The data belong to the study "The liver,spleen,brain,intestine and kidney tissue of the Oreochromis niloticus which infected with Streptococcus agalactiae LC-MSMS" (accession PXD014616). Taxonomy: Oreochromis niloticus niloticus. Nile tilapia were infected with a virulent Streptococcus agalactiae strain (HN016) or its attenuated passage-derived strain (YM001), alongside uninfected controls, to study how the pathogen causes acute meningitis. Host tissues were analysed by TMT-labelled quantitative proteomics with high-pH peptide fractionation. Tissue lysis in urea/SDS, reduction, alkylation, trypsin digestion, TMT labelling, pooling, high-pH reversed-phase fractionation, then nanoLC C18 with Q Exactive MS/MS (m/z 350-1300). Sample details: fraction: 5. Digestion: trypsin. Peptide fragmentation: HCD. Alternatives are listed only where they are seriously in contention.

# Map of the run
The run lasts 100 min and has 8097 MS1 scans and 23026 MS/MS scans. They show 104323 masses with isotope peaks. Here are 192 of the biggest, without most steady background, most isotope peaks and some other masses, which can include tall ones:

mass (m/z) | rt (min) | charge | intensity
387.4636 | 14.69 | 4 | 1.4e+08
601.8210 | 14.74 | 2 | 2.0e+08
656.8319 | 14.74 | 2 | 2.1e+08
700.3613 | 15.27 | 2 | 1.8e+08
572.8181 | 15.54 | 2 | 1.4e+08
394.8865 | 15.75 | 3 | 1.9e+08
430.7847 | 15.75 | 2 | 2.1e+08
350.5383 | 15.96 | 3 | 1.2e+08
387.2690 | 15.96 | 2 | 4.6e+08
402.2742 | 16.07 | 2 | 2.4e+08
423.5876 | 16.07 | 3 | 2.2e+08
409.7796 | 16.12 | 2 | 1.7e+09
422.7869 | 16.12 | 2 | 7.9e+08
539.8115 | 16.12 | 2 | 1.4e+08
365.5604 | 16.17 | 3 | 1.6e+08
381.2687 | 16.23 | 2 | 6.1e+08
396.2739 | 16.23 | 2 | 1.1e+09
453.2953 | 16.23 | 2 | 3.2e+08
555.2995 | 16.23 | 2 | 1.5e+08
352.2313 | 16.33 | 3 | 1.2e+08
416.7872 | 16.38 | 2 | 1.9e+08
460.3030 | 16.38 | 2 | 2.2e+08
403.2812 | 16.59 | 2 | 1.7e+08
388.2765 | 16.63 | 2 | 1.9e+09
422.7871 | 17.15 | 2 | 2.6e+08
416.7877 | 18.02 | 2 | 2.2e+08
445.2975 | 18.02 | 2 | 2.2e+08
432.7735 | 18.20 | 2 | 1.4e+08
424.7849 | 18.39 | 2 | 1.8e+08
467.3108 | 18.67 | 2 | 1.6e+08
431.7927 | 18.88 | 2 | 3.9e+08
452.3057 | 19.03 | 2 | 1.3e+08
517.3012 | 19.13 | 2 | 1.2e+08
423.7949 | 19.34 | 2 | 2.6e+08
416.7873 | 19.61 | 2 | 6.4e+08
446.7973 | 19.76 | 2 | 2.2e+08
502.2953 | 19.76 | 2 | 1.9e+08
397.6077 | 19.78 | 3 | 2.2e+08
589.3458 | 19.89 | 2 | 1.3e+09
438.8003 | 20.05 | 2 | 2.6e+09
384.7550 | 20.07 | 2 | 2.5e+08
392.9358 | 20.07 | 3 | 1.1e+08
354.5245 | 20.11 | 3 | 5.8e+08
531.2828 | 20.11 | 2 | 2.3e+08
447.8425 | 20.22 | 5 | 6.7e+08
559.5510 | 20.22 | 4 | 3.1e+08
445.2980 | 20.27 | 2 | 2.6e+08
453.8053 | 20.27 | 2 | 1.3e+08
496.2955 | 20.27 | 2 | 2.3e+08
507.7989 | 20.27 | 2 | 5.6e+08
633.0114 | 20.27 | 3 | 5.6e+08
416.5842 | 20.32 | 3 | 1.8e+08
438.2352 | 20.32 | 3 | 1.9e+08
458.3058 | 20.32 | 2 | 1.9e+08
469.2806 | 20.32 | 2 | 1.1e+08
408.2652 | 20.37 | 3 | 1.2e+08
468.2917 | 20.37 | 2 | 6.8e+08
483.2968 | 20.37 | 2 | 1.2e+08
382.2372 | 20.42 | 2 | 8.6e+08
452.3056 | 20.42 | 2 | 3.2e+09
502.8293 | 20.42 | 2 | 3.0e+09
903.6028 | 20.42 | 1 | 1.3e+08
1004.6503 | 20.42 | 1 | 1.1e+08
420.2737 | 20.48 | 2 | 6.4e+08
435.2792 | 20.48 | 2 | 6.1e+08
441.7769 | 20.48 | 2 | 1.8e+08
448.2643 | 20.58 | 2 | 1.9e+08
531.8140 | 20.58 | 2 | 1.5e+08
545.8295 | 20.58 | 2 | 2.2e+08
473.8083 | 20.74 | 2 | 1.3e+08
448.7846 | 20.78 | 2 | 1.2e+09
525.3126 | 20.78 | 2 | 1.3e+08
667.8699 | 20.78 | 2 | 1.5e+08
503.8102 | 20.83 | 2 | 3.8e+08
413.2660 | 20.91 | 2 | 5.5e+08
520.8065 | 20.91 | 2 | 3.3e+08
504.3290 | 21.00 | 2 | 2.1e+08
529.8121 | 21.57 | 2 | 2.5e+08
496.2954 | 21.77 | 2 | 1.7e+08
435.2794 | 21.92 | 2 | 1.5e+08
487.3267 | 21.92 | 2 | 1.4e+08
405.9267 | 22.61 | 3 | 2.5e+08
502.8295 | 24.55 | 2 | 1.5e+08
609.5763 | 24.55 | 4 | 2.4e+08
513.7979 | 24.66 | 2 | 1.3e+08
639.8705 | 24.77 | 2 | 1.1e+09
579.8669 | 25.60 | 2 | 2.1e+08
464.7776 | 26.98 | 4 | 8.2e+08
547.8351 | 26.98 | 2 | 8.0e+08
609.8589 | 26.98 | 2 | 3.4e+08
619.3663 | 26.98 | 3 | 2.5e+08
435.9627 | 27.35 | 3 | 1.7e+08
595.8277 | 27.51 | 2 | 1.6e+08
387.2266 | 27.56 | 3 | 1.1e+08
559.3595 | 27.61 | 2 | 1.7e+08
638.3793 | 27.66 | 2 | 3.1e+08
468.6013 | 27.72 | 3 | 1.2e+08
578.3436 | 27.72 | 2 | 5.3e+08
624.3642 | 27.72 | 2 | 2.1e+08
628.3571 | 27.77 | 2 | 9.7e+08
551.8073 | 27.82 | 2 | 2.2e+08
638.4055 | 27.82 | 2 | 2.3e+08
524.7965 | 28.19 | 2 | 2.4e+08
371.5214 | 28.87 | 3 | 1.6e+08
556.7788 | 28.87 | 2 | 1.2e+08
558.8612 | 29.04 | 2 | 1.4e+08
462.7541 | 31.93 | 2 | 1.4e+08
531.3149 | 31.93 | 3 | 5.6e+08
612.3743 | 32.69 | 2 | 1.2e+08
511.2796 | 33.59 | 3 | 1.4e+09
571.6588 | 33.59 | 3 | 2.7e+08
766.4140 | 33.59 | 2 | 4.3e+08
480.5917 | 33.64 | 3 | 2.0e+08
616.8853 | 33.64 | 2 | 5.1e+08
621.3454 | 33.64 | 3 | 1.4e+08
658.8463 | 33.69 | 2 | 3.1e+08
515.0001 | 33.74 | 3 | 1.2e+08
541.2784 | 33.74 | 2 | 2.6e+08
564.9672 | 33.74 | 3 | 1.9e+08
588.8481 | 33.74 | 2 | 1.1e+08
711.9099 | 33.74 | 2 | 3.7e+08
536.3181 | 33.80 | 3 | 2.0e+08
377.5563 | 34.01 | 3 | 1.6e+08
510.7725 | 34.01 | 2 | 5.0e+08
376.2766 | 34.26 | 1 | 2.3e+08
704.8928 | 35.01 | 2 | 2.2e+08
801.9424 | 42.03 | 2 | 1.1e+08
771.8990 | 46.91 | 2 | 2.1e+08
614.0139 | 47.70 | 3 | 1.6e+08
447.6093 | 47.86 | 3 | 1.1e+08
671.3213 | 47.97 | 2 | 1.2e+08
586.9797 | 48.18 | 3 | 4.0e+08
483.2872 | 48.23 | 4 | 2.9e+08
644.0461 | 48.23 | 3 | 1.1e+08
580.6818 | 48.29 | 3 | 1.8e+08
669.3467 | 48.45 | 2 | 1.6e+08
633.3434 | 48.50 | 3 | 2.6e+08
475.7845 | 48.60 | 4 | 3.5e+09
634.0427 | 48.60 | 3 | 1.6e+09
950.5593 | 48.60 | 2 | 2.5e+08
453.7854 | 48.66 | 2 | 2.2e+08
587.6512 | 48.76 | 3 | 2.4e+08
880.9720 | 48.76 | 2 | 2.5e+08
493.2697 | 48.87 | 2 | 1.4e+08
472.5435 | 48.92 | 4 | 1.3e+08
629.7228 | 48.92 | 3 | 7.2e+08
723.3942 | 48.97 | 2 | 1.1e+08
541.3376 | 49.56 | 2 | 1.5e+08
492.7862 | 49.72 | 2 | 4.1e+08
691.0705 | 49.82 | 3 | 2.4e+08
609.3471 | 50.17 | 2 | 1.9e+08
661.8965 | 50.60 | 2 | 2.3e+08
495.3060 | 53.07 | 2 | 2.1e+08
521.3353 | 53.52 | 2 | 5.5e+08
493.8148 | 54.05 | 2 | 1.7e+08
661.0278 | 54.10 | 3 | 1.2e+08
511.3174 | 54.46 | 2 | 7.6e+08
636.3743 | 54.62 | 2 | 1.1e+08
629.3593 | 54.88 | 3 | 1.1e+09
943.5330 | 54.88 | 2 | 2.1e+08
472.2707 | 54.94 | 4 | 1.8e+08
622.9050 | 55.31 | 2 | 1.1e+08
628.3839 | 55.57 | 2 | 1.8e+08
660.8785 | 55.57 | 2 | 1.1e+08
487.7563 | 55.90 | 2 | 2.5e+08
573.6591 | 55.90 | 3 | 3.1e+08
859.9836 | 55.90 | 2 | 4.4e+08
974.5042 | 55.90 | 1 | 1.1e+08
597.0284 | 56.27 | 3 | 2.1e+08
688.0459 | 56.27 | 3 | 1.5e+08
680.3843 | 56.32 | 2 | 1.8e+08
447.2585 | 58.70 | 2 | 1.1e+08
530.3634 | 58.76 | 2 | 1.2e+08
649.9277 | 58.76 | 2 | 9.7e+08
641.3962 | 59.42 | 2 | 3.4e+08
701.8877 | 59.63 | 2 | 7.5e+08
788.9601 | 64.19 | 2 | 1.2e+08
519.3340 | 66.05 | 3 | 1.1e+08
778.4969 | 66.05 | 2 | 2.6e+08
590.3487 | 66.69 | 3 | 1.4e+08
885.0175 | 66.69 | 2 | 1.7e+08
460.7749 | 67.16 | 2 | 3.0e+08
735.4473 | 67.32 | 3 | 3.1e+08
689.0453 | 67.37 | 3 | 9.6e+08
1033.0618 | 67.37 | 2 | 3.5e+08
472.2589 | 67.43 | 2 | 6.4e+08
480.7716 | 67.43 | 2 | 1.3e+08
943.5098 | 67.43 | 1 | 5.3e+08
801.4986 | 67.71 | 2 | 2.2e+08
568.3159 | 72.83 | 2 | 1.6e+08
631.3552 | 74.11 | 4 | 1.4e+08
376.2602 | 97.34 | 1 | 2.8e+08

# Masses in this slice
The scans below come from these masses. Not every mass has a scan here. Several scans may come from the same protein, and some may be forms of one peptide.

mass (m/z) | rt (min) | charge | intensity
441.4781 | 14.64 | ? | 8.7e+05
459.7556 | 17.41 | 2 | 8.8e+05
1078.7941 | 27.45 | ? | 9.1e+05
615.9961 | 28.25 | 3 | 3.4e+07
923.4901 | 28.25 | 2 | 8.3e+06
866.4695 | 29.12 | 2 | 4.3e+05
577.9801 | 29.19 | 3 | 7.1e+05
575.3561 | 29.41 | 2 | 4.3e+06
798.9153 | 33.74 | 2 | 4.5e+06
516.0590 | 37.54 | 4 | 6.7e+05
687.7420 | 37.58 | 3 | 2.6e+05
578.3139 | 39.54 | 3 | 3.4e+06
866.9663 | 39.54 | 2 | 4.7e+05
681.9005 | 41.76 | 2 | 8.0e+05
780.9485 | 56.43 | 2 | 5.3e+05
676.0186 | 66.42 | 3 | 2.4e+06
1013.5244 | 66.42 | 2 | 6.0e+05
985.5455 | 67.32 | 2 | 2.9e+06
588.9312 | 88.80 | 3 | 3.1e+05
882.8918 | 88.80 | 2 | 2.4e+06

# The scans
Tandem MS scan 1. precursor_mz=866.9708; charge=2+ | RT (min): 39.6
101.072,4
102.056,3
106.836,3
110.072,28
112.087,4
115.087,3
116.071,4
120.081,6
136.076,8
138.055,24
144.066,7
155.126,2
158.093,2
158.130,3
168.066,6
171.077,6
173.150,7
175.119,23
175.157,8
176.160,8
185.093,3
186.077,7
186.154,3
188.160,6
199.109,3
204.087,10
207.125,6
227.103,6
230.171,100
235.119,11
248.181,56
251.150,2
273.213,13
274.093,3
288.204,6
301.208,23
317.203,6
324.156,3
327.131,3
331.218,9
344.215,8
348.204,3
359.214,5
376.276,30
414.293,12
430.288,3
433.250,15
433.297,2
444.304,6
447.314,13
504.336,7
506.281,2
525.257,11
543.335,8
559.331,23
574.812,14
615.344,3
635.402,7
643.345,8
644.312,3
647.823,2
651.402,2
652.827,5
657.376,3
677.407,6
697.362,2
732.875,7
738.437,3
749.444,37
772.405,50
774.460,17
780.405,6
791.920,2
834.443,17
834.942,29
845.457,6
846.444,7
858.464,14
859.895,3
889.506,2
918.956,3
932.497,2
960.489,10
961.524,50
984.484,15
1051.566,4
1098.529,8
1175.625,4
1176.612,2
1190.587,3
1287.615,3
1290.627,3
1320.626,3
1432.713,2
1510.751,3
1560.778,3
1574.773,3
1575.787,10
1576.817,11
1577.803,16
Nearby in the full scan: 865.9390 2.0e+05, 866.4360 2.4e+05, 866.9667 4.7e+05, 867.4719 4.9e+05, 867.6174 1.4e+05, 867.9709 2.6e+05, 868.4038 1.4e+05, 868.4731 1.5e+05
Peak identities: imm(E) = 102.056; imm(H) = 110.072; imm(R-NH3) = 112.087; y(1)-NH3 = 158.093; y(1) = 175.119; intact tag = 230.171; a(1) = 273.213; y(2) = 288.204; b(1) = 301.208; int. NDP = 327.131; int. PHI = 348.204; b(2) = 414.293; b(3) = 543.335; y(5) = 635.402; b(4) = 657.376; y(6) = 749.444; b(5) = 772.405; y(8) = 961.524; b(7) = 984.484; b(8) = 1098.529; y(10) = 1190.587; y(12) = 1432.713
Proposed sequence: [+229.1629]-ALENDPDNPHILR
Confidence in the match: 0.90

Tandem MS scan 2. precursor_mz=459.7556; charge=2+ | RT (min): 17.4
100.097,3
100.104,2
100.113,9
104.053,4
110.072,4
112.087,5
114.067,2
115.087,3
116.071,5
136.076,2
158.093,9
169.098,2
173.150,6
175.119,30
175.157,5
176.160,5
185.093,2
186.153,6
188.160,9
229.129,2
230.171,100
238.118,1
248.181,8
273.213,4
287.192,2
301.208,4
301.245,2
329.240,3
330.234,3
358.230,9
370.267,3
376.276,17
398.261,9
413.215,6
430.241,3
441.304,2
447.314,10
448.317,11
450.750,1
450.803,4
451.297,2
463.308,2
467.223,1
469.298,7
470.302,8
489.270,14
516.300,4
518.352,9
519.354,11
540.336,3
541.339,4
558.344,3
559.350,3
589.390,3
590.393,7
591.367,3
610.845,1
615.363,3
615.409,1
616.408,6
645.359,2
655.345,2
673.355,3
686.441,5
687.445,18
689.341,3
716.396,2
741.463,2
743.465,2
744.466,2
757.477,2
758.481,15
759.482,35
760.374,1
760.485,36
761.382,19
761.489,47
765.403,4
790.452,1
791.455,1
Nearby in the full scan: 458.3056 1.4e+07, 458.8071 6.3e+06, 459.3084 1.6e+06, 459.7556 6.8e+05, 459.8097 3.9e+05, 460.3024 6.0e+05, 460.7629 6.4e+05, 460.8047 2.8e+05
Peak identities: imm(M) = 104.053; imm(R-NH3) = 112.087; y(1)-NH3 = 158.093; y(1) = 175.119; y(2)-NH3 = 229.129; intact tag = 230.171; b(1) = 287.192; a(2) = 330.234; b(2) = 358.230; y(4)-NH3 = 413.215; y(4) = 430.241; precursor-H2O^2+ = 450.750; b(3) = 489.270; a(5) = 645.359; b(5)-H2O = 655.345; b(5) = 673.355
Proposed sequence: [+229.1629]-GAMPSAR
Confidence in the match: 0.50

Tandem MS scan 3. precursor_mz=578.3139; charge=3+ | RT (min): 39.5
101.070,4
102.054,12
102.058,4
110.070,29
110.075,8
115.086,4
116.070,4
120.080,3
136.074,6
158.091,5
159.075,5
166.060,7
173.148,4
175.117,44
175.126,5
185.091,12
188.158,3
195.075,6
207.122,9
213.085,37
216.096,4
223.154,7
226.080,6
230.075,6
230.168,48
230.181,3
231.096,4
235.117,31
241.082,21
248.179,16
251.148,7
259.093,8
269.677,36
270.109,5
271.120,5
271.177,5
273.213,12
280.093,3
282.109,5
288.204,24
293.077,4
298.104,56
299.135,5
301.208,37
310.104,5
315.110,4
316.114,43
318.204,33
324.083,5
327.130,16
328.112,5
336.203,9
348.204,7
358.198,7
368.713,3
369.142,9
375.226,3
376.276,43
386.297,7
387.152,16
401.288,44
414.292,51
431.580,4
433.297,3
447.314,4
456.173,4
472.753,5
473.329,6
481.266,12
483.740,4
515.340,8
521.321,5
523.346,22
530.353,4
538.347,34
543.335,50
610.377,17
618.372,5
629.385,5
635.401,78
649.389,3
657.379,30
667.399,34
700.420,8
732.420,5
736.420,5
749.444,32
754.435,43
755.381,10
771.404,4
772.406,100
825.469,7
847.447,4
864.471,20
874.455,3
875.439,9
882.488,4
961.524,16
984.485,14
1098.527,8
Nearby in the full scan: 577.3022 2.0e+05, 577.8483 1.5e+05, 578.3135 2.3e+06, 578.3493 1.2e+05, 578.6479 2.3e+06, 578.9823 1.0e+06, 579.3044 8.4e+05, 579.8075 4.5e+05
Same neutral mass as scan 1, in a different charge state and at about the same time. Shared peaks include scan 1's b(5), b(7), b(8), y(1), y(2), y(5), y(6) and y(8).
Peak identities: imm(E) = 102.054; imm(H) = 110.070; y(1)-NH3 = 158.091; y(1) = 175.117; int. HI-CO = 223.154; intact tag = 230.168; int. HI = 251.148; y(4)^2+ = 269.677; y(2)-NH3 = 271.177; a(1) = 273.213; y(2) = 288.204; b(1) = 301.208; y(5)^2+ = 318.204; int. NDP = 327.130; int. DPD = 328.112; int. PHI = 348.204; y(6)^2+ = 375.226; a(2) = 386.297; y(3) = 401.288; b(2) = 414.292; int. ENDP = 456.173; y(8)-NH3^2+ = 472.753; y(8)^2+ = 481.266; a(3) = 515.340; y(4)-NH3 = 521.321; y(4) = 538.347; b(3) = 543.335; y(5)-NH3 = 618.372; a(4) = 629.385; y(5) = 635.401; b(4) = 657.379; y(6)-NH3 = 732.420; y(6) = 749.444; b(5)-NH3 = 755.381; b(5) = 772.406; y(7)-NH3 = 847.447; y(7) = 864.471; y(8) = 961.524; b(7) = 984.485; b(8) = 1098.527
Proposed sequence: [+229.1629]-ALENDPDNPHILR
Confidence in the match: 0.99

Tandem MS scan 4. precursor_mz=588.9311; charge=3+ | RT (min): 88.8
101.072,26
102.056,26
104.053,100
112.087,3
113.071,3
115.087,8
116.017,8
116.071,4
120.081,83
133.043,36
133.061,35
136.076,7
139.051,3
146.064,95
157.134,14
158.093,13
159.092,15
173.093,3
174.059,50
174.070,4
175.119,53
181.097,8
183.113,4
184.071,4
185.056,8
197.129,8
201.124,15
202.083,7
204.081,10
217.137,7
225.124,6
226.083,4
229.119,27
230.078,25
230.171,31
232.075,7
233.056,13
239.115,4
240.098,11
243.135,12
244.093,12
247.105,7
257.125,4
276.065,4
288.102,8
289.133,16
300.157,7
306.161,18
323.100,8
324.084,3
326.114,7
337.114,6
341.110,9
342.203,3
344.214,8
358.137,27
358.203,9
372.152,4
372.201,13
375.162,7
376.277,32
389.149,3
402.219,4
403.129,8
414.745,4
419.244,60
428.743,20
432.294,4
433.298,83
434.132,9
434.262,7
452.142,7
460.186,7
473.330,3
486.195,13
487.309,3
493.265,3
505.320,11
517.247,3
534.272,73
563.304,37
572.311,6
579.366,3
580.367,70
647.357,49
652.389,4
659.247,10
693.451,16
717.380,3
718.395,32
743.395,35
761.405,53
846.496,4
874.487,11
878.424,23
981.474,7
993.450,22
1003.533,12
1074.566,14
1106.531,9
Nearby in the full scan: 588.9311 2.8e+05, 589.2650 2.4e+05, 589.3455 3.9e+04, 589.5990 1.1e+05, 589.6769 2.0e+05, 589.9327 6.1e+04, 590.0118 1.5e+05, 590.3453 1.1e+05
Peak identities: imm(Q) = 101.072; imm(M) = 104.053; imm(R-NH3) = 112.087; imm(C(cam)) = 133.043; a(1) = 146.064; y(1)-NH3 = 158.093; b(1) = 174.059; y(1) = 175.119; b(2) = 288.102; y(2)-NH3 = 289.133; int. ALD = 300.157; y(2) = 306.161; int. LDL = 342.203; int. NDQ = 358.137; int. DQQ = 372.152; int. LDC[+57.0215] = 389.149; y(3)-NH3 = 402.219; b(3) = 403.129; y(3) = 419.244; int. LDC[+57.0215]A = 460.186; int. NDQQ = 486.195; y(4)-NH3 = 517.247; y(4) = 534.272; y(5) = 647.357; b(5) = 659.247; y(6) = 718.395; y(7) = 878.424; y(8) = 993.450; y(9) = 1106.531
Proposed sequence: [+42.0106]-MNDQQLDC[+57.0215]ALDLMR
Confidence in the match: 0.99
Probable co-eluting peptide: [+229.1629]-GFEPTIEALFGK[+229.1629]/3 at m/z 589.68, with y(1) = 376.277; y(2) = 433.298; b(2) = 434.262; b(3) = 563.304; y(3) = 580.367; y(4) = 693.451; b(5) = 761.405; b(6) = 874.487; b(7) = 1003.533; b(8) = 1074.566

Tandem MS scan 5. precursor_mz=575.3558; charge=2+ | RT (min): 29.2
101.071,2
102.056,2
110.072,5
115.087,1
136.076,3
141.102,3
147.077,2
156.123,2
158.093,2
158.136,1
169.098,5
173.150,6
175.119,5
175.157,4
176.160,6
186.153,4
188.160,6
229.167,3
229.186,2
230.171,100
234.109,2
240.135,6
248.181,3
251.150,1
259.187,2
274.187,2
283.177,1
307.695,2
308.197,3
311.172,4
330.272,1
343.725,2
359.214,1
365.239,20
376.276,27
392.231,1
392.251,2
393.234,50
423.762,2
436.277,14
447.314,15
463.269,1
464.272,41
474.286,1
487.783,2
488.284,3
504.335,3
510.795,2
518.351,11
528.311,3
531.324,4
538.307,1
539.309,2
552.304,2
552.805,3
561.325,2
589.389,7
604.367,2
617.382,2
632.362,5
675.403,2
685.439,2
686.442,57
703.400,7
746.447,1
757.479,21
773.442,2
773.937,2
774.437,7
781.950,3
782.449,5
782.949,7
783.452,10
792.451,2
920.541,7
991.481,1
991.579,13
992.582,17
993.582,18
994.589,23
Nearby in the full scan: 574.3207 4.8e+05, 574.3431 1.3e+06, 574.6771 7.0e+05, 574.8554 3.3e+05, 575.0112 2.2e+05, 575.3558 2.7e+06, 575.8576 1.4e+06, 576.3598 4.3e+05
Peak identities: imm(Y) = 136.076; int. AP-CO = 141.102; int. AP = 169.098; intact tag = 230.171; int. APA = 240.135; int. APAA = 311.172; y(5)^2+ = 343.725; a(1) = 365.239; y(1) = 376.276; b(1) = 393.234; a(2) = 436.277; y(2) = 447.314; b(2) = 464.272; y(3) = 518.351; b(3) = 561.325; y(4) = 589.389; a(4) = 604.367; b(4) = 632.362; a(5) = 675.403; y(5) = 686.442; b(5) = 703.400; a(6) = 746.447; y(6) = 757.479; b(6) = 774.437
Proposed sequence: [+229.1629]-YAPAAAK[+229.1629]
Confidence in the match: 0.99

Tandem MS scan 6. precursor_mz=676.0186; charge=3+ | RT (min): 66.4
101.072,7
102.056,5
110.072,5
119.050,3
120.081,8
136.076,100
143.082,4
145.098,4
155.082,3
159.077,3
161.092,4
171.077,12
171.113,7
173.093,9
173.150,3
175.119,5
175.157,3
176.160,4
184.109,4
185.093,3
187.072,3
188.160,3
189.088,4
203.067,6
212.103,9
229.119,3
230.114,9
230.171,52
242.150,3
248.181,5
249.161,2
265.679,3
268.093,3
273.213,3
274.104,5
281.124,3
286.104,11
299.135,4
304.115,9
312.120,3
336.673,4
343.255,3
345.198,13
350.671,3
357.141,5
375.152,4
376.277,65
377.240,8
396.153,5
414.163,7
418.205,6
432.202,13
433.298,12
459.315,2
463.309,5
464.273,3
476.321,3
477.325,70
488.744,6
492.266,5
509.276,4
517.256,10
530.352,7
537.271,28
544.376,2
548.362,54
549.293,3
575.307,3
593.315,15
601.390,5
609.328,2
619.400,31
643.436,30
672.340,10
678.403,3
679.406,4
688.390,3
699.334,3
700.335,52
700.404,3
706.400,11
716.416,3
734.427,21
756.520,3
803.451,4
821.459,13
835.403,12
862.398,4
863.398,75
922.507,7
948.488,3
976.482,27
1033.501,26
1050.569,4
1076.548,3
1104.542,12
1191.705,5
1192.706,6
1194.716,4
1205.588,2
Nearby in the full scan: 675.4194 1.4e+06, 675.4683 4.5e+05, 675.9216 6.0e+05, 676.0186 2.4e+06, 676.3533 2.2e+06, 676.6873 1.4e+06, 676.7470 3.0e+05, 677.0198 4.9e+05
Peak identities: imm(F) = 120.081; imm(Y) = 136.076; int. AA = 143.082; int. AT-CO = 145.098; int. AT-H2O = 155.082; int. DA-CO = 159.077; int. TS-CO = 161.092; int. TS-H2O = 171.077; int. IG = 171.113; int. AT = 173.093; int. DA = 187.072; int. TS = 189.088; int. SD = 203.067; int. GAT-H2O = 212.103; int. GAT = 230.114; intact tag = 230.171; int. IGA = 242.150; y(3)-H2O^2+ = 265.679; int. SDA = 274.104; int. TSD-H2O = 286.104; int. TSD = 304.115; int. ATSD = 375.152; y(1) = 376.277; b(1) = 377.240; y(2)-H2O = 459.315; y(2) = 477.325; a(2) = 509.276; y(3)-H2O = 530.352; b(2) = 537.271; y(3) = 548.362; y(4)-H2O = 601.390; y(4) = 619.400; a(3) = 672.340; b(3) = 700.335; y(5)-H2O = 716.416; y(5) = 734.427; y(6)-H2O = 803.451; y(6) = 821.459; a(4) = 835.403; b(4) = 863.398; y(7) = 922.507; a(5) = 948.488; b(5) = 976.482; b(6) = 1033.501; y(9) = 1050.569; a(7) = 1076.548; b(7) = 1104.542; b(8) = 1205.588
Proposed sequence: [+229.1629]-FC[+57.0215]YYIGATSDAATK[+229.1629]
Confidence in the match: 0.99

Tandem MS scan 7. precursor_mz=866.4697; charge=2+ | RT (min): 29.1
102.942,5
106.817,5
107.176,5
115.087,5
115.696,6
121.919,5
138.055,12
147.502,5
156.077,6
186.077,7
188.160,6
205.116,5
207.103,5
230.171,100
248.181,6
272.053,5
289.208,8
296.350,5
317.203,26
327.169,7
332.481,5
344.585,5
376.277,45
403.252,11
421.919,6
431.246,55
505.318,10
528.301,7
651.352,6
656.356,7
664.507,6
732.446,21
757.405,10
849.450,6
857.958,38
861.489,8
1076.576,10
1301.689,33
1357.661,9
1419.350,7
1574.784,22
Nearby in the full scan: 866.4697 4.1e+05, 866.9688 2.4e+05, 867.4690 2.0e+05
Peak identities: intact tag = 230.171; a(1) = 289.208; b(1) = 317.203; int. PQT = 327.169; y(1) = 376.277; a(2) = 403.252; b(2) = 431.246; y(2) = 505.318; b(3) = 528.301; y(9)^2+ = 651.352; b(4) = 656.356; y(4) = 732.446; b(5) = 757.405; precursor-NH3^2+ = 857.958; y(5) = 861.489; y(7) = 1076.576; y(9) = 1301.689
Proposed sequence: [+229.1629]-SNPQTNENLEK[+229.1629]
Confidence in the match: 0.99

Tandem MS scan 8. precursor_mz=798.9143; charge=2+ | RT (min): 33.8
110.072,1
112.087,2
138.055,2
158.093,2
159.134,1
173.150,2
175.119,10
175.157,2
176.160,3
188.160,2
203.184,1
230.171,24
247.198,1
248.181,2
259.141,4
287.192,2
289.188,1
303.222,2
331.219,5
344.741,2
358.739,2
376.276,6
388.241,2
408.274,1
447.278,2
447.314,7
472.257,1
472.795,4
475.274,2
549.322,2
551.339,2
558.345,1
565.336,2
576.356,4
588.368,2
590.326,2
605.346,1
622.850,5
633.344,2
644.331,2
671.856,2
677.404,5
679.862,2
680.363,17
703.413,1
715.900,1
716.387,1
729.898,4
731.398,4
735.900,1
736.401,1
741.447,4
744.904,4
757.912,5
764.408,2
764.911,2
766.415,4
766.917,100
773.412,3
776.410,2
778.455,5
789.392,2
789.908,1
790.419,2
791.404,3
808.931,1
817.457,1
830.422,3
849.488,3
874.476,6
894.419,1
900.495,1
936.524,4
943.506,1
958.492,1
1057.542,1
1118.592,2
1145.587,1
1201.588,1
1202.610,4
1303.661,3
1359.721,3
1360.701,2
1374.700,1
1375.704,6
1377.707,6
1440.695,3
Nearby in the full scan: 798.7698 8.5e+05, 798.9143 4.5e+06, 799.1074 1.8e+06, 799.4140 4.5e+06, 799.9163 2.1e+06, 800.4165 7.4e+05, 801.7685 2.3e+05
Peak identities: imm(R-NH3) = 112.087; y(1)-NH3 = 158.093; y(1) = 175.119; intact tag = 230.171; y(2)-NH3 = 259.141; a(1) = 303.222; b(1) = 331.219; b(2) = 388.241; a(3) = 447.278; b(3) = 475.274; y(6) = 590.326; a(5) = 605.346; b(5) = 633.344; y(7) = 703.413; precursor-CH4SO^2+ = 766.917; precursor-H2O^2+ = 789.908; y(8) = 817.457; b(7)-CH4SO = 830.422; b(7) = 894.419; y(9)-CH4SO = 900.495; b(8)-CH4SO = 943.506; y(12)-CH4SO = 1145.587; y(13)-CH4SO = 1202.610; b(12)-H2O = 1303.661
Proposed sequence: [+229.1629]-TGSGTM[+15.9949]NLGGSLTR
Confidence in the match: 0.90

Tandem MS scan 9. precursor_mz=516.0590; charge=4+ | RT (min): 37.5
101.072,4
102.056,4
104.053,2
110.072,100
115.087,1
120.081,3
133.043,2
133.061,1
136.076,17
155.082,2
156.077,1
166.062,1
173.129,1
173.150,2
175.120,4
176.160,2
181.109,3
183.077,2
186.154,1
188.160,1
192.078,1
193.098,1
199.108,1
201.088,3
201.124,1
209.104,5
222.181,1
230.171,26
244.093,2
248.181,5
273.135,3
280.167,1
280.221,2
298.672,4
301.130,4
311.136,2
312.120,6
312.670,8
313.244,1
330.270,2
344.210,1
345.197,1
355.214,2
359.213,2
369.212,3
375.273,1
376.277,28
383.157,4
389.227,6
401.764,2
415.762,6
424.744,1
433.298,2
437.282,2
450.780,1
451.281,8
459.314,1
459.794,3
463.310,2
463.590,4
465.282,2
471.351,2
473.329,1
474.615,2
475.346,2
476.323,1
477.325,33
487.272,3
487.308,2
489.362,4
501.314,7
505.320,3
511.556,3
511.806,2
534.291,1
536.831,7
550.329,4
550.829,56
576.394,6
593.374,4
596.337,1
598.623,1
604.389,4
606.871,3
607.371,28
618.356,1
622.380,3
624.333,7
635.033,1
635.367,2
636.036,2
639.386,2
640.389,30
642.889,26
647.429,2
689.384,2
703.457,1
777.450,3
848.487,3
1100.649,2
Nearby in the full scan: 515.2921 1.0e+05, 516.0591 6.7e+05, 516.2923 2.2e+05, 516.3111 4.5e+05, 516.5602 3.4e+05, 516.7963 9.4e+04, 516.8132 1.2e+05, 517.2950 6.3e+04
Peak identities: imm(Q) = 101.072; imm(E) = 102.056; imm(H) = 110.072; imm(Y) = 136.076; int. AH-CO = 181.109; int. EA-H2O = 183.077; int. EA = 201.088; int. AH = 209.104; intact tag = 230.171; int. NE = 244.093; int. HY-CO = 273.135; int. HY = 301.130; y(1) = 376.277; y(4)^2+ = 389.227; b(3)^2+ = 415.762; y(5)^2+ = 424.744; b(4)^2+ = 451.281; y(2)-H2O = 459.314; b(9)^3+ = 474.615; y(2) = 477.325; precursor-H2O^4+ = 511.556; precursor-NH3^4+ = 511.806; b(6)^2+ = 550.829; b(7)^2+ = 607.371; y(3)-H2O = 622.380; y(3) = 640.389; b(8)^2+ = 642.889; y(4) = 777.450; y(5) = 848.487; b(6) = 1100.649
Proposed sequence: [+229.1629]-K[+229.1629]NEAQAIAHYTK[+229.1629]
Confidence in the match: 0.99

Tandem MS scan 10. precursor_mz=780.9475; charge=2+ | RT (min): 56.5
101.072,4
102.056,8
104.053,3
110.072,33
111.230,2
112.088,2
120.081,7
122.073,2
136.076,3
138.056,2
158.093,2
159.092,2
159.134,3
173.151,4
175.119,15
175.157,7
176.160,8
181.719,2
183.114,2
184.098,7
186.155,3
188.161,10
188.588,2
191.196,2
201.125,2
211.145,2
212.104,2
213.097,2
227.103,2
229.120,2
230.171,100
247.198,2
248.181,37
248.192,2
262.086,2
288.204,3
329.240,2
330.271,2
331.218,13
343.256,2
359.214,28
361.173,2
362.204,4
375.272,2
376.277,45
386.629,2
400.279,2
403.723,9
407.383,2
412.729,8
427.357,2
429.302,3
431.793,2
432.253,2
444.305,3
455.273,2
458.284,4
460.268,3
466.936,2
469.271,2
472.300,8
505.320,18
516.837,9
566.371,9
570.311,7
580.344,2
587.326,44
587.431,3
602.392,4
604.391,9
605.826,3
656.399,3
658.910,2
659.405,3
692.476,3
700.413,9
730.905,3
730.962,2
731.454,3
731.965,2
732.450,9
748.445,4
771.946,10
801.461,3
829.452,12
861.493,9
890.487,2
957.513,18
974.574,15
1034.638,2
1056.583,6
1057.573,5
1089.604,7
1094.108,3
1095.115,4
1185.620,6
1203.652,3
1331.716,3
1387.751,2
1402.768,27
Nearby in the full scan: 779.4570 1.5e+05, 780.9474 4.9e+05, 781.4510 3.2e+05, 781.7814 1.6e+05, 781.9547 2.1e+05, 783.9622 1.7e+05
Peak identities: imm(Q) = 101.072; imm(E) = 102.056; intact tag = 230.171; a(1) = 331.218; b(1) = 359.214; y(1) = 376.277; a(2) = 444.305; b(2) = 472.300; y(2) = 505.320; b(3) = 587.326; y(3) = 604.391; b(4) = 700.413; y(4) = 732.450; precursor-H2O^2+ = 771.946; a(5) = 801.461; b(5) = 829.452; y(5) = 861.493; b(6) = 957.513; y(6) = 974.574; b(7) = 1056.583; y(7) = 1089.604; b(8) = 1185.620
Proposed sequence: [+229.1629]-ELDLEQVEK[+229.1629]
Confidence in the match: 0.99

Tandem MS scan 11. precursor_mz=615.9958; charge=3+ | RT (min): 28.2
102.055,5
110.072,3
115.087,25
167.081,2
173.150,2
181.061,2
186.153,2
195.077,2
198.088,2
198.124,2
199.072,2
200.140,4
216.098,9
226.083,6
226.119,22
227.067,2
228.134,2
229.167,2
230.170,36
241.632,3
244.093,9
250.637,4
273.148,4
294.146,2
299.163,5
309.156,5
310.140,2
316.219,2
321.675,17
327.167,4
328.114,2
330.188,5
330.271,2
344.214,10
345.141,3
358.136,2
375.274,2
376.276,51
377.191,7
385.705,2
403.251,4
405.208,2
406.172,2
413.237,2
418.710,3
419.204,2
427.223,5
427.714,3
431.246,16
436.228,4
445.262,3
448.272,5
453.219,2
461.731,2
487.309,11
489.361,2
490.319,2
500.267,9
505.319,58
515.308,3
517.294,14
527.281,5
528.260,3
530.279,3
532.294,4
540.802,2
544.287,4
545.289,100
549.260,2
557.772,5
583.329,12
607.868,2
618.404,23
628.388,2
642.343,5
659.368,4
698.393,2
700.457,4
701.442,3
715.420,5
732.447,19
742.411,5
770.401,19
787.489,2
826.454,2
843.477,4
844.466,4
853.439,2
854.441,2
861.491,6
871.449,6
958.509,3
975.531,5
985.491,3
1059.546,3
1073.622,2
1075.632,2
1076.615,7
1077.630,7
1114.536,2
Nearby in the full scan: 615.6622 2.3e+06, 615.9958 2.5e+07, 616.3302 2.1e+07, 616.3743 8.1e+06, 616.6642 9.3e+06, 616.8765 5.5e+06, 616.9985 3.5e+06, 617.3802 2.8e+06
Against scan 7, this peptide measures about 114.04 Da heavier. Recurring here: that scan's y(1), y(2), y(4) and y(5). Moved by the same mass: that scan's b(1) to 431.246 (b(2) here), b(2) to 545.289 (b(3) here), b(3) to 642.343 (b(4) here), b(4) to 770.401 (b(5) here), b(5) to 871.449 (b(6) here).
Peak identities: imm(E) = 102.055; int. TN-H2O = 198.088; int. PQ-CO = 198.124; int. NL-CO = 200.140; int. TN = 216.098; int. NE-H2O = 226.083; int. PQ = 226.119; int. NL = 228.134; intact tag = 230.170; int. NE = 244.093; int. PQT-H2O = 309.156; a(1) = 316.219; int. PQT = 327.167; b(1) = 344.214; int. TNE = 345.141; int. NEN = 358.136; y(1) = 376.276; a(2) = 403.251; b(2)-H2O = 413.237; b(2) = 431.246; y(2)-H2O = 487.309; y(2) = 505.319; a(3) = 517.294; b(3)-H2O = 527.281; b(3)-NH3 = 528.260; y(7)-NH3^2+ = 530.279; b(3) = 545.289; y(3) = 618.404; b(4) = 642.343; y(4)-NH3 = 715.420; y(4) = 732.447; a(5) = 742.411; b(5) = 770.401; y(5)-H2O = 843.477; y(5)-NH3 = 844.466; b(6)-H2O = 853.439; b(6)-H2O iso1 = 854.441; y(5) = 861.491; b(6) = 871.449; y(6)-NH3 = 958.509; y(6) = 975.531; b(7) = 985.491; y(7)-NH3 = 1059.546; b(8) = 1114.536
Proposed sequence: [+229.1629]-NSNPQTNENLEK[+229.1629]
Confidence in the match: 0.99
Probable co-eluting peptide: [+229.1629]-GSASPINK[+229.1629]/2 at m/z 616.37, with b(3) = 445.262; y(2) = 490.319; b(4) = 532.294; y(4) = 700.457; y(5) = 787.489

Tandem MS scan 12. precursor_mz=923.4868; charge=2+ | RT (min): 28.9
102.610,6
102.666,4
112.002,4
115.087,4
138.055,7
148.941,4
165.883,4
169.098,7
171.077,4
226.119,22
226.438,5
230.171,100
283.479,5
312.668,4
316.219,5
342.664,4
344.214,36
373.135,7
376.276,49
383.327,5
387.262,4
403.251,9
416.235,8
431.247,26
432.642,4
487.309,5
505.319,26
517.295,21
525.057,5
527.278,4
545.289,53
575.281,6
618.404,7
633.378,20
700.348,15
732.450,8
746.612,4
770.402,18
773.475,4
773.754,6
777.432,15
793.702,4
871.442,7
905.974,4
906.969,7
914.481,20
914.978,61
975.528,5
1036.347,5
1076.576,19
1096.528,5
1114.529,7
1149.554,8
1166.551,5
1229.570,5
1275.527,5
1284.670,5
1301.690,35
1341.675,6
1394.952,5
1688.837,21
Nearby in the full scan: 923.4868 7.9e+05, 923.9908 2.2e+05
Same neutral mass as scan 11, at another charge. Recurring here: scan 11's b(5), b(6), b(8), y(1), y(2), y(3), y(4) and y(6).
Peak identities: int. PQ = 226.119; intact tag = 230.171; a(1) = 316.219; b(1) = 344.214; y(1) = 376.276; a(2) = 403.251; b(2) = 431.247; y(2)-H2O = 487.309; y(2) = 505.319; a(3) = 517.295; b(3)-H2O = 527.278; b(3) = 545.289; y(3) = 618.404; y(4) = 732.450; b(5) = 770.402; b(6) = 871.442; precursor-H2O^2+ = 914.481; precursor-NH3^2+ = 914.978; y(6) = 975.528; y(7) = 1076.576; b(8)-H2O = 1096.528; b(8) = 1114.529; y(9)-NH3 = 1284.670; y(9) = 1301.690; b(10) = 1341.675
Proposed sequence: [+229.1629]-NSNPQTNENLEK[+229.1629]
Confidence in the match: 0.99

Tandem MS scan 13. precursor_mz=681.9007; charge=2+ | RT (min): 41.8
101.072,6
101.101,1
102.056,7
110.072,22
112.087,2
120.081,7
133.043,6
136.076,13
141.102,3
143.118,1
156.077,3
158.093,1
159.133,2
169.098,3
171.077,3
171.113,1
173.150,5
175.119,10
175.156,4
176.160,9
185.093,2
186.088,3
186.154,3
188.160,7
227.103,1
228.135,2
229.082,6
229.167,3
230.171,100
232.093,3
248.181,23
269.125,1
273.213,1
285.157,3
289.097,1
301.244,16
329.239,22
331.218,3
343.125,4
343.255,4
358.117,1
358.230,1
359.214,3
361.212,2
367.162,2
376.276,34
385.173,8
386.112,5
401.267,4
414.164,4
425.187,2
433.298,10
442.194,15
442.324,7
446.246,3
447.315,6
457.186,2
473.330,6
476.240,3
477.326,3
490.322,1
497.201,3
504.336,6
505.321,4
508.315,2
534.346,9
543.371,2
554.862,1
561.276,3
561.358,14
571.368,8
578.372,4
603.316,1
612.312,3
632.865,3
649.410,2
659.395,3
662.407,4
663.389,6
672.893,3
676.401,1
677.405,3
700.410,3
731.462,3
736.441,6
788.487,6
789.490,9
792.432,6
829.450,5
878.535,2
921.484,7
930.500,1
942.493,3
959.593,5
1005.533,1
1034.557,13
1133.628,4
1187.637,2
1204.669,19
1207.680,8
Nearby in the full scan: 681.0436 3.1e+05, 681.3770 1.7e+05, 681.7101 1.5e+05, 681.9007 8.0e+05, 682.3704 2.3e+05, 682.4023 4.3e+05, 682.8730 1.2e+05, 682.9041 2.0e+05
Peak identities: imm(E) = 102.056; intact tag = 230.171; a(1) = 301.244; b(1) = 329.239; y(1) = 376.276; y(2) = 433.298; b(2) = 442.324; y(3) = 534.346; a(3) = 543.371; b(3) = 571.368; y(4) = 663.389; precursor-H2O^2+ = 672.893; b(4) = 700.410; y(5) = 792.432; b(5) = 829.450; b(6) = 930.500; y(7) = 1034.557
Proposed sequence: [+229.1629]-VLEEETGK[+229.1629]
Confidence in the match: 0.99

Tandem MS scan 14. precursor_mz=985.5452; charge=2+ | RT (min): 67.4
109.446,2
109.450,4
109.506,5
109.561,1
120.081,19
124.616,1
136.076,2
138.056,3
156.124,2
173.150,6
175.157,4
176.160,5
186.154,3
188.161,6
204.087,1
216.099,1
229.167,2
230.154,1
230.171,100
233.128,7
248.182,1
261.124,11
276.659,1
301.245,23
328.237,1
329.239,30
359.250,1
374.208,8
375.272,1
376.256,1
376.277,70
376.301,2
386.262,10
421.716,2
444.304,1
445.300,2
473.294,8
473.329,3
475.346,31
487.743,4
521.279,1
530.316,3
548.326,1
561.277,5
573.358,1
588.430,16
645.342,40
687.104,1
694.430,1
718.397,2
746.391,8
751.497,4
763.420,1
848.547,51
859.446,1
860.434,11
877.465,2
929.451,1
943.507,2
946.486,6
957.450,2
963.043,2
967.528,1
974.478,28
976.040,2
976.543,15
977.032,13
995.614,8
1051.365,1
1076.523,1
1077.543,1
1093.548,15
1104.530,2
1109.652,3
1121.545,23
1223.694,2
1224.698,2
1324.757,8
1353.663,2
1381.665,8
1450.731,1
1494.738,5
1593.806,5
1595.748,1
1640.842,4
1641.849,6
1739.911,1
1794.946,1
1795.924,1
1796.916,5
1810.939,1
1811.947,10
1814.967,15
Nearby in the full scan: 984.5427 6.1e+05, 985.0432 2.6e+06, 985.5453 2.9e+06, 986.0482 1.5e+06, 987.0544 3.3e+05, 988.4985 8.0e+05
Peak identities: imm(F) = 120.081; imm(Y) = 136.076; int. TN = 216.099; intact tag = 230.171; int. PY-CO = 233.128; int. PY = 261.124; a(1) = 301.245; b(1) = 329.239; y(1)-NH3 = 359.250; int. PYL = 374.208; y(1) = 376.277; b(2) = 386.262; a(3) = 445.300; b(3) = 473.294; y(2) = 475.346; int. FPYL = 521.279; b(4) = 530.316; y(3) = 588.430; b(5) = 645.342; a(6) = 718.397; b(6) = 746.391; y(4) = 751.497; y(5) = 848.547; b(7) = 860.434; a(8) = 946.486; b(8)-NH3 = 957.450; b(8) = 974.478; precursor-H2O^2+ = 976.040; precursor-NH3^2+ = 976.543; y(6) = 995.614; a(9) = 1093.548; b(9)-NH3 = 1104.530; y(7) = 1109.652; b(9) = 1121.545; y(8) = 1223.694; y(8) iso1 = 1224.698; y(9) = 1324.757; a(11) = 1353.663; b(11) = 1381.665; b(12) = 1494.738; b(13) = 1593.806; y(13) = 1640.842; y(13) iso1 = 1641.849
Proposed sequence: [+229.1629]-VGSGDTNNFPYLVK[+229.1629] selected as M+1
Confidence in the match: 0.99

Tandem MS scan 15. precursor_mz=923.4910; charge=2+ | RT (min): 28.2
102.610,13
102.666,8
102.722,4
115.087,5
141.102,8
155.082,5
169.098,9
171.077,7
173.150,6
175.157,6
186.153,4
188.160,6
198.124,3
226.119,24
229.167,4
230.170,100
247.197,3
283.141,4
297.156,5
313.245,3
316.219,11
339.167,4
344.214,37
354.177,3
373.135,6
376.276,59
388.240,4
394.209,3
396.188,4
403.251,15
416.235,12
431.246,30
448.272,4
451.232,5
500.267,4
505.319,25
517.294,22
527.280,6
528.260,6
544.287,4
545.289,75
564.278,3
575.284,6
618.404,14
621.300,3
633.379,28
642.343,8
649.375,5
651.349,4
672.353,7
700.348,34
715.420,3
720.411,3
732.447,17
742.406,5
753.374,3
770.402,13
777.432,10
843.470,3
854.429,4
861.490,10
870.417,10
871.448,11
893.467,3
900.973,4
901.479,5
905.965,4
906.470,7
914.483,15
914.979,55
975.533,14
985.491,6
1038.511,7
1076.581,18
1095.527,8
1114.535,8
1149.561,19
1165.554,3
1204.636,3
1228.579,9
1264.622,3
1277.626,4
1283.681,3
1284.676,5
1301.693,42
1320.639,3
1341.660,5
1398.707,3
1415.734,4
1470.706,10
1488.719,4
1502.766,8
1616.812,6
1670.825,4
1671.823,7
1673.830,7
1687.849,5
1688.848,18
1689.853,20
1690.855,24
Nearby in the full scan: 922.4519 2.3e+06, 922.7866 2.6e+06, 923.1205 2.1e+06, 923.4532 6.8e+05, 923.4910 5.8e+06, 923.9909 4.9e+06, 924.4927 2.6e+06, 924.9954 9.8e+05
The same neutral mass as scan 11, at another charge and at about the same time. Recurring here: scan 11's b(7), b(8), y(1), y(2), y(3), y(4), y(5) and y(6).
Peak identities: int. PQ-CO = 198.124; int. PQ = 226.119; intact tag = 230.170; a(1) = 316.219; b(1) = 344.214; y(1) = 376.276; a(2) = 403.251; b(2) = 431.246; y(2) = 505.319; a(3) = 517.294; b(3)-H2O = 527.280; b(3)-NH3 = 528.260; b(3) = 545.289; y(3) = 618.404; b(4) = 642.343; y(9)^2+ = 651.349; y(4)-NH3 = 715.420; y(4) = 732.447; a(5) = 742.406; b(5)-NH3 = 753.374; b(5) = 770.402; b(6)-NH3 = 854.429; y(5) = 861.490; b(6) = 871.448; precursor-H2O^2+ = 914.483; precursor-NH3^2+ = 914.979; y(6) = 975.533; b(7) = 985.491; y(7) = 1076.581; b(8) = 1114.535; y(8) = 1204.636; b(9) = 1228.579; y(9)-H2O = 1283.681; y(9)-NH3 = 1284.676; y(9) = 1301.693; b(10) = 1341.660; y(10)-NH3 = 1398.707; y(10) = 1415.734; b(11) = 1470.706; y(11) = 1502.766
Proposed sequence: [+229.1629]-NSNPQTNENLEK[+229.1629]
Confidence in the match: 0.99

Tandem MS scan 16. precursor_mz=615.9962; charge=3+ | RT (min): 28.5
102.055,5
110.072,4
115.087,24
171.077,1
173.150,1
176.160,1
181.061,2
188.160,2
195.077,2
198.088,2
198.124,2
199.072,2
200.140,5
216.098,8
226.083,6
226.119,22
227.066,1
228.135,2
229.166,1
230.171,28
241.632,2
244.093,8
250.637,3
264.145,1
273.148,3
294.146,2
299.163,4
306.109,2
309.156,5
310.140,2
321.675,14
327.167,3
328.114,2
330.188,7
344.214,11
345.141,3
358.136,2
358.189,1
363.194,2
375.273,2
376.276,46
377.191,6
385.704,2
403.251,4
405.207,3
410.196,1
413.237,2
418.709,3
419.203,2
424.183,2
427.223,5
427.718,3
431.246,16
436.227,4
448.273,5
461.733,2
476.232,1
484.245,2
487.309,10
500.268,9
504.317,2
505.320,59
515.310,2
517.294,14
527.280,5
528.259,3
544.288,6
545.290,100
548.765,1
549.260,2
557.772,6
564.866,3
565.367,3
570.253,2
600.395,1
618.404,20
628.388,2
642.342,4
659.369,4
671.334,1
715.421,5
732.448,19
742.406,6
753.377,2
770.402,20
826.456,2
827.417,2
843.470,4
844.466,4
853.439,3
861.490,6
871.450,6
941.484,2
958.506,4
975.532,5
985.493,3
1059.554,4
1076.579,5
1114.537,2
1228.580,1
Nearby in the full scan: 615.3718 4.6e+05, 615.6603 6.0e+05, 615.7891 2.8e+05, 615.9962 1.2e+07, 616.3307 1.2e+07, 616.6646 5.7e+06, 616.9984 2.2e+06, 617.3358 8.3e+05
The same neutral mass as scan 15, at another charge and at about the same time. The peaks in common include that scan's b(9), y(1), y(2), y(3), y(4), y(5), y(6) and y(7).
Peak identities: imm(E) = 102.055; int. TN-H2O = 198.088; int. PQ-CO = 198.124; int. NL-CO = 200.140; int. TN = 216.098; int. NE-H2O = 226.083; int. PQ = 226.119; int. NL = 228.135; intact tag = 230.171; int. NE = 244.093; int. PQT-H2O = 309.156; int. PQT = 327.167; b(1) = 344.214; int. TNE = 345.141; int. NEN = 358.136; y(1) = 376.276; a(2) = 403.251; b(2)-H2O = 413.237; b(2) = 431.246; y(2)-H2O = 487.309; y(2) = 505.320; a(3) = 517.294; b(3)-H2O = 527.280; b(3)-NH3 = 528.259; b(3) = 545.290; int. PQTNE = 570.253; y(3)-H2O = 600.395; y(3) = 618.404; b(4) = 642.342; y(4)-NH3 = 715.421; y(4) = 732.448; a(5) = 742.406; b(5)-NH3 = 753.377; b(5) = 770.402; y(5)-NH3 = 844.466; b(6)-H2O = 853.439; y(5) = 861.490; b(6) = 871.450; y(6)-NH3 = 958.506; y(6) = 975.532; b(7) = 985.493; y(7)-NH3 = 1059.554; y(7) = 1076.579; b(8) = 1114.537; b(9) = 1228.580
Proposed sequence: [+229.1629]-NSNPQTNENLEK[+229.1629]
Confidence in the match: 0.99

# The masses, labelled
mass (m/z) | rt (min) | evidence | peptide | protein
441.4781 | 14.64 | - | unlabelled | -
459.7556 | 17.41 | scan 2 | [+229.1629]-GAMPSAR (only a guess) | CAPZB, if the peptide is right
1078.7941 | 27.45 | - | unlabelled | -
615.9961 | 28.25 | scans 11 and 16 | [+229.1629]-NSNPQTNENLEK[+229.1629] | CLIC1
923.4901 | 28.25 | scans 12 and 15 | [+229.1629]-NSNPQTNENLEK[+229.1629] | CLIC1
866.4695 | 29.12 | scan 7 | [+229.1629]-SNPQTNENLEK[+229.1629] | CLIC1
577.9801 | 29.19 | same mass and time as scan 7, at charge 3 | [+229.1629]-SNPQTNENLEK[+229.1629] | CLIC1
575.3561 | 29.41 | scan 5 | [+229.1629]-YAPAAAK[+229.1629] | MANF
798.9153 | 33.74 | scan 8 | [+229.1629]-TGSGTM[+15.9949]NLGGSLTR | CAPZB
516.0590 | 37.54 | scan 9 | [+229.1629]-K[+229.1629]NEAQAIAHYTK[+229.1629] | Uncharacterized protein (I3KMR0)
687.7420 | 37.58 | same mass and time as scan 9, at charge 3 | [+229.1629]-K[+229.1629]NEAQAIAHYTK[+229.1629] | Uncharacterized protein (I3KMR0)
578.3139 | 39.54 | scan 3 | [+229.1629]-ALENDPDNPHILR | Uncharacterized protein (I3KMR0)
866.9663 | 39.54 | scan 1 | [+229.1629]-ALENDPDNPHILR | Uncharacterized protein (I3KMR0)
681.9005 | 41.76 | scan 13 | [+229.1629]-VLEEETGK[+229.1629] | OPLAH
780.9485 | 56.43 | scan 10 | [+229.1629]-ELDLEQVEK[+229.1629] | OPLAH
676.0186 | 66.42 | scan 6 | [+229.1629]-FC[+57.0215]YYIGATSDAATK[+229.1629] | MANF
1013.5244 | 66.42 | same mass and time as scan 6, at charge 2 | [+229.1629]-FC[+57.0215]YYIGATSDAATK[+229.1629] | MANF
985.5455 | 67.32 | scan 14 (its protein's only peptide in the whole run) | [+229.1629]-VGSGDTNNFPYLVK[+229.1629] selected as M+1 | NANS (rests on one peptide)
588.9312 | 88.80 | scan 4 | [+42.0106]-MNDQQLDC[+57.0215]ALDLMR | CAPZB
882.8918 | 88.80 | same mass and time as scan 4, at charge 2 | [+42.0106]-MNDQQLDC[+57.0215]ALDLMR | CAPZB

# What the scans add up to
- Scans 1, 3 and 9: 2 peptides of Uncharacterized protein (I3KMR0). These scans cover residues 243-255 and 391-402 of its 488 residues.
- Scans 4 and 8: 2 peptides of F-actin-capping protein subunit beta (CAPZB, A0A669E3D8). These scans cover residues 1-14 and 182-195 of its 284 residues. Scan 2 may belong here too.
- Scans 5 and 6: 2 peptides of Mesencephalic astrocyte-derived neurotrophic factor (MANF, I3KQG6). These scans cover residues 72-85 and 169-175 of its 180 residues.
- Scans 7, 11, 12, 15 and 16: 2 peptides of Chloride intracellular channel protein (CLIC1, I3KUE9). These scans cover residues 121-132 of its 254 residues.
- Scans 10 and 13: 2 peptides of 5-oxoprolinase, ATP-hydrolysing (OPLAH, A0A669EGV9). These scans cover residues 54-61 and 171-179 of its 1336 residues.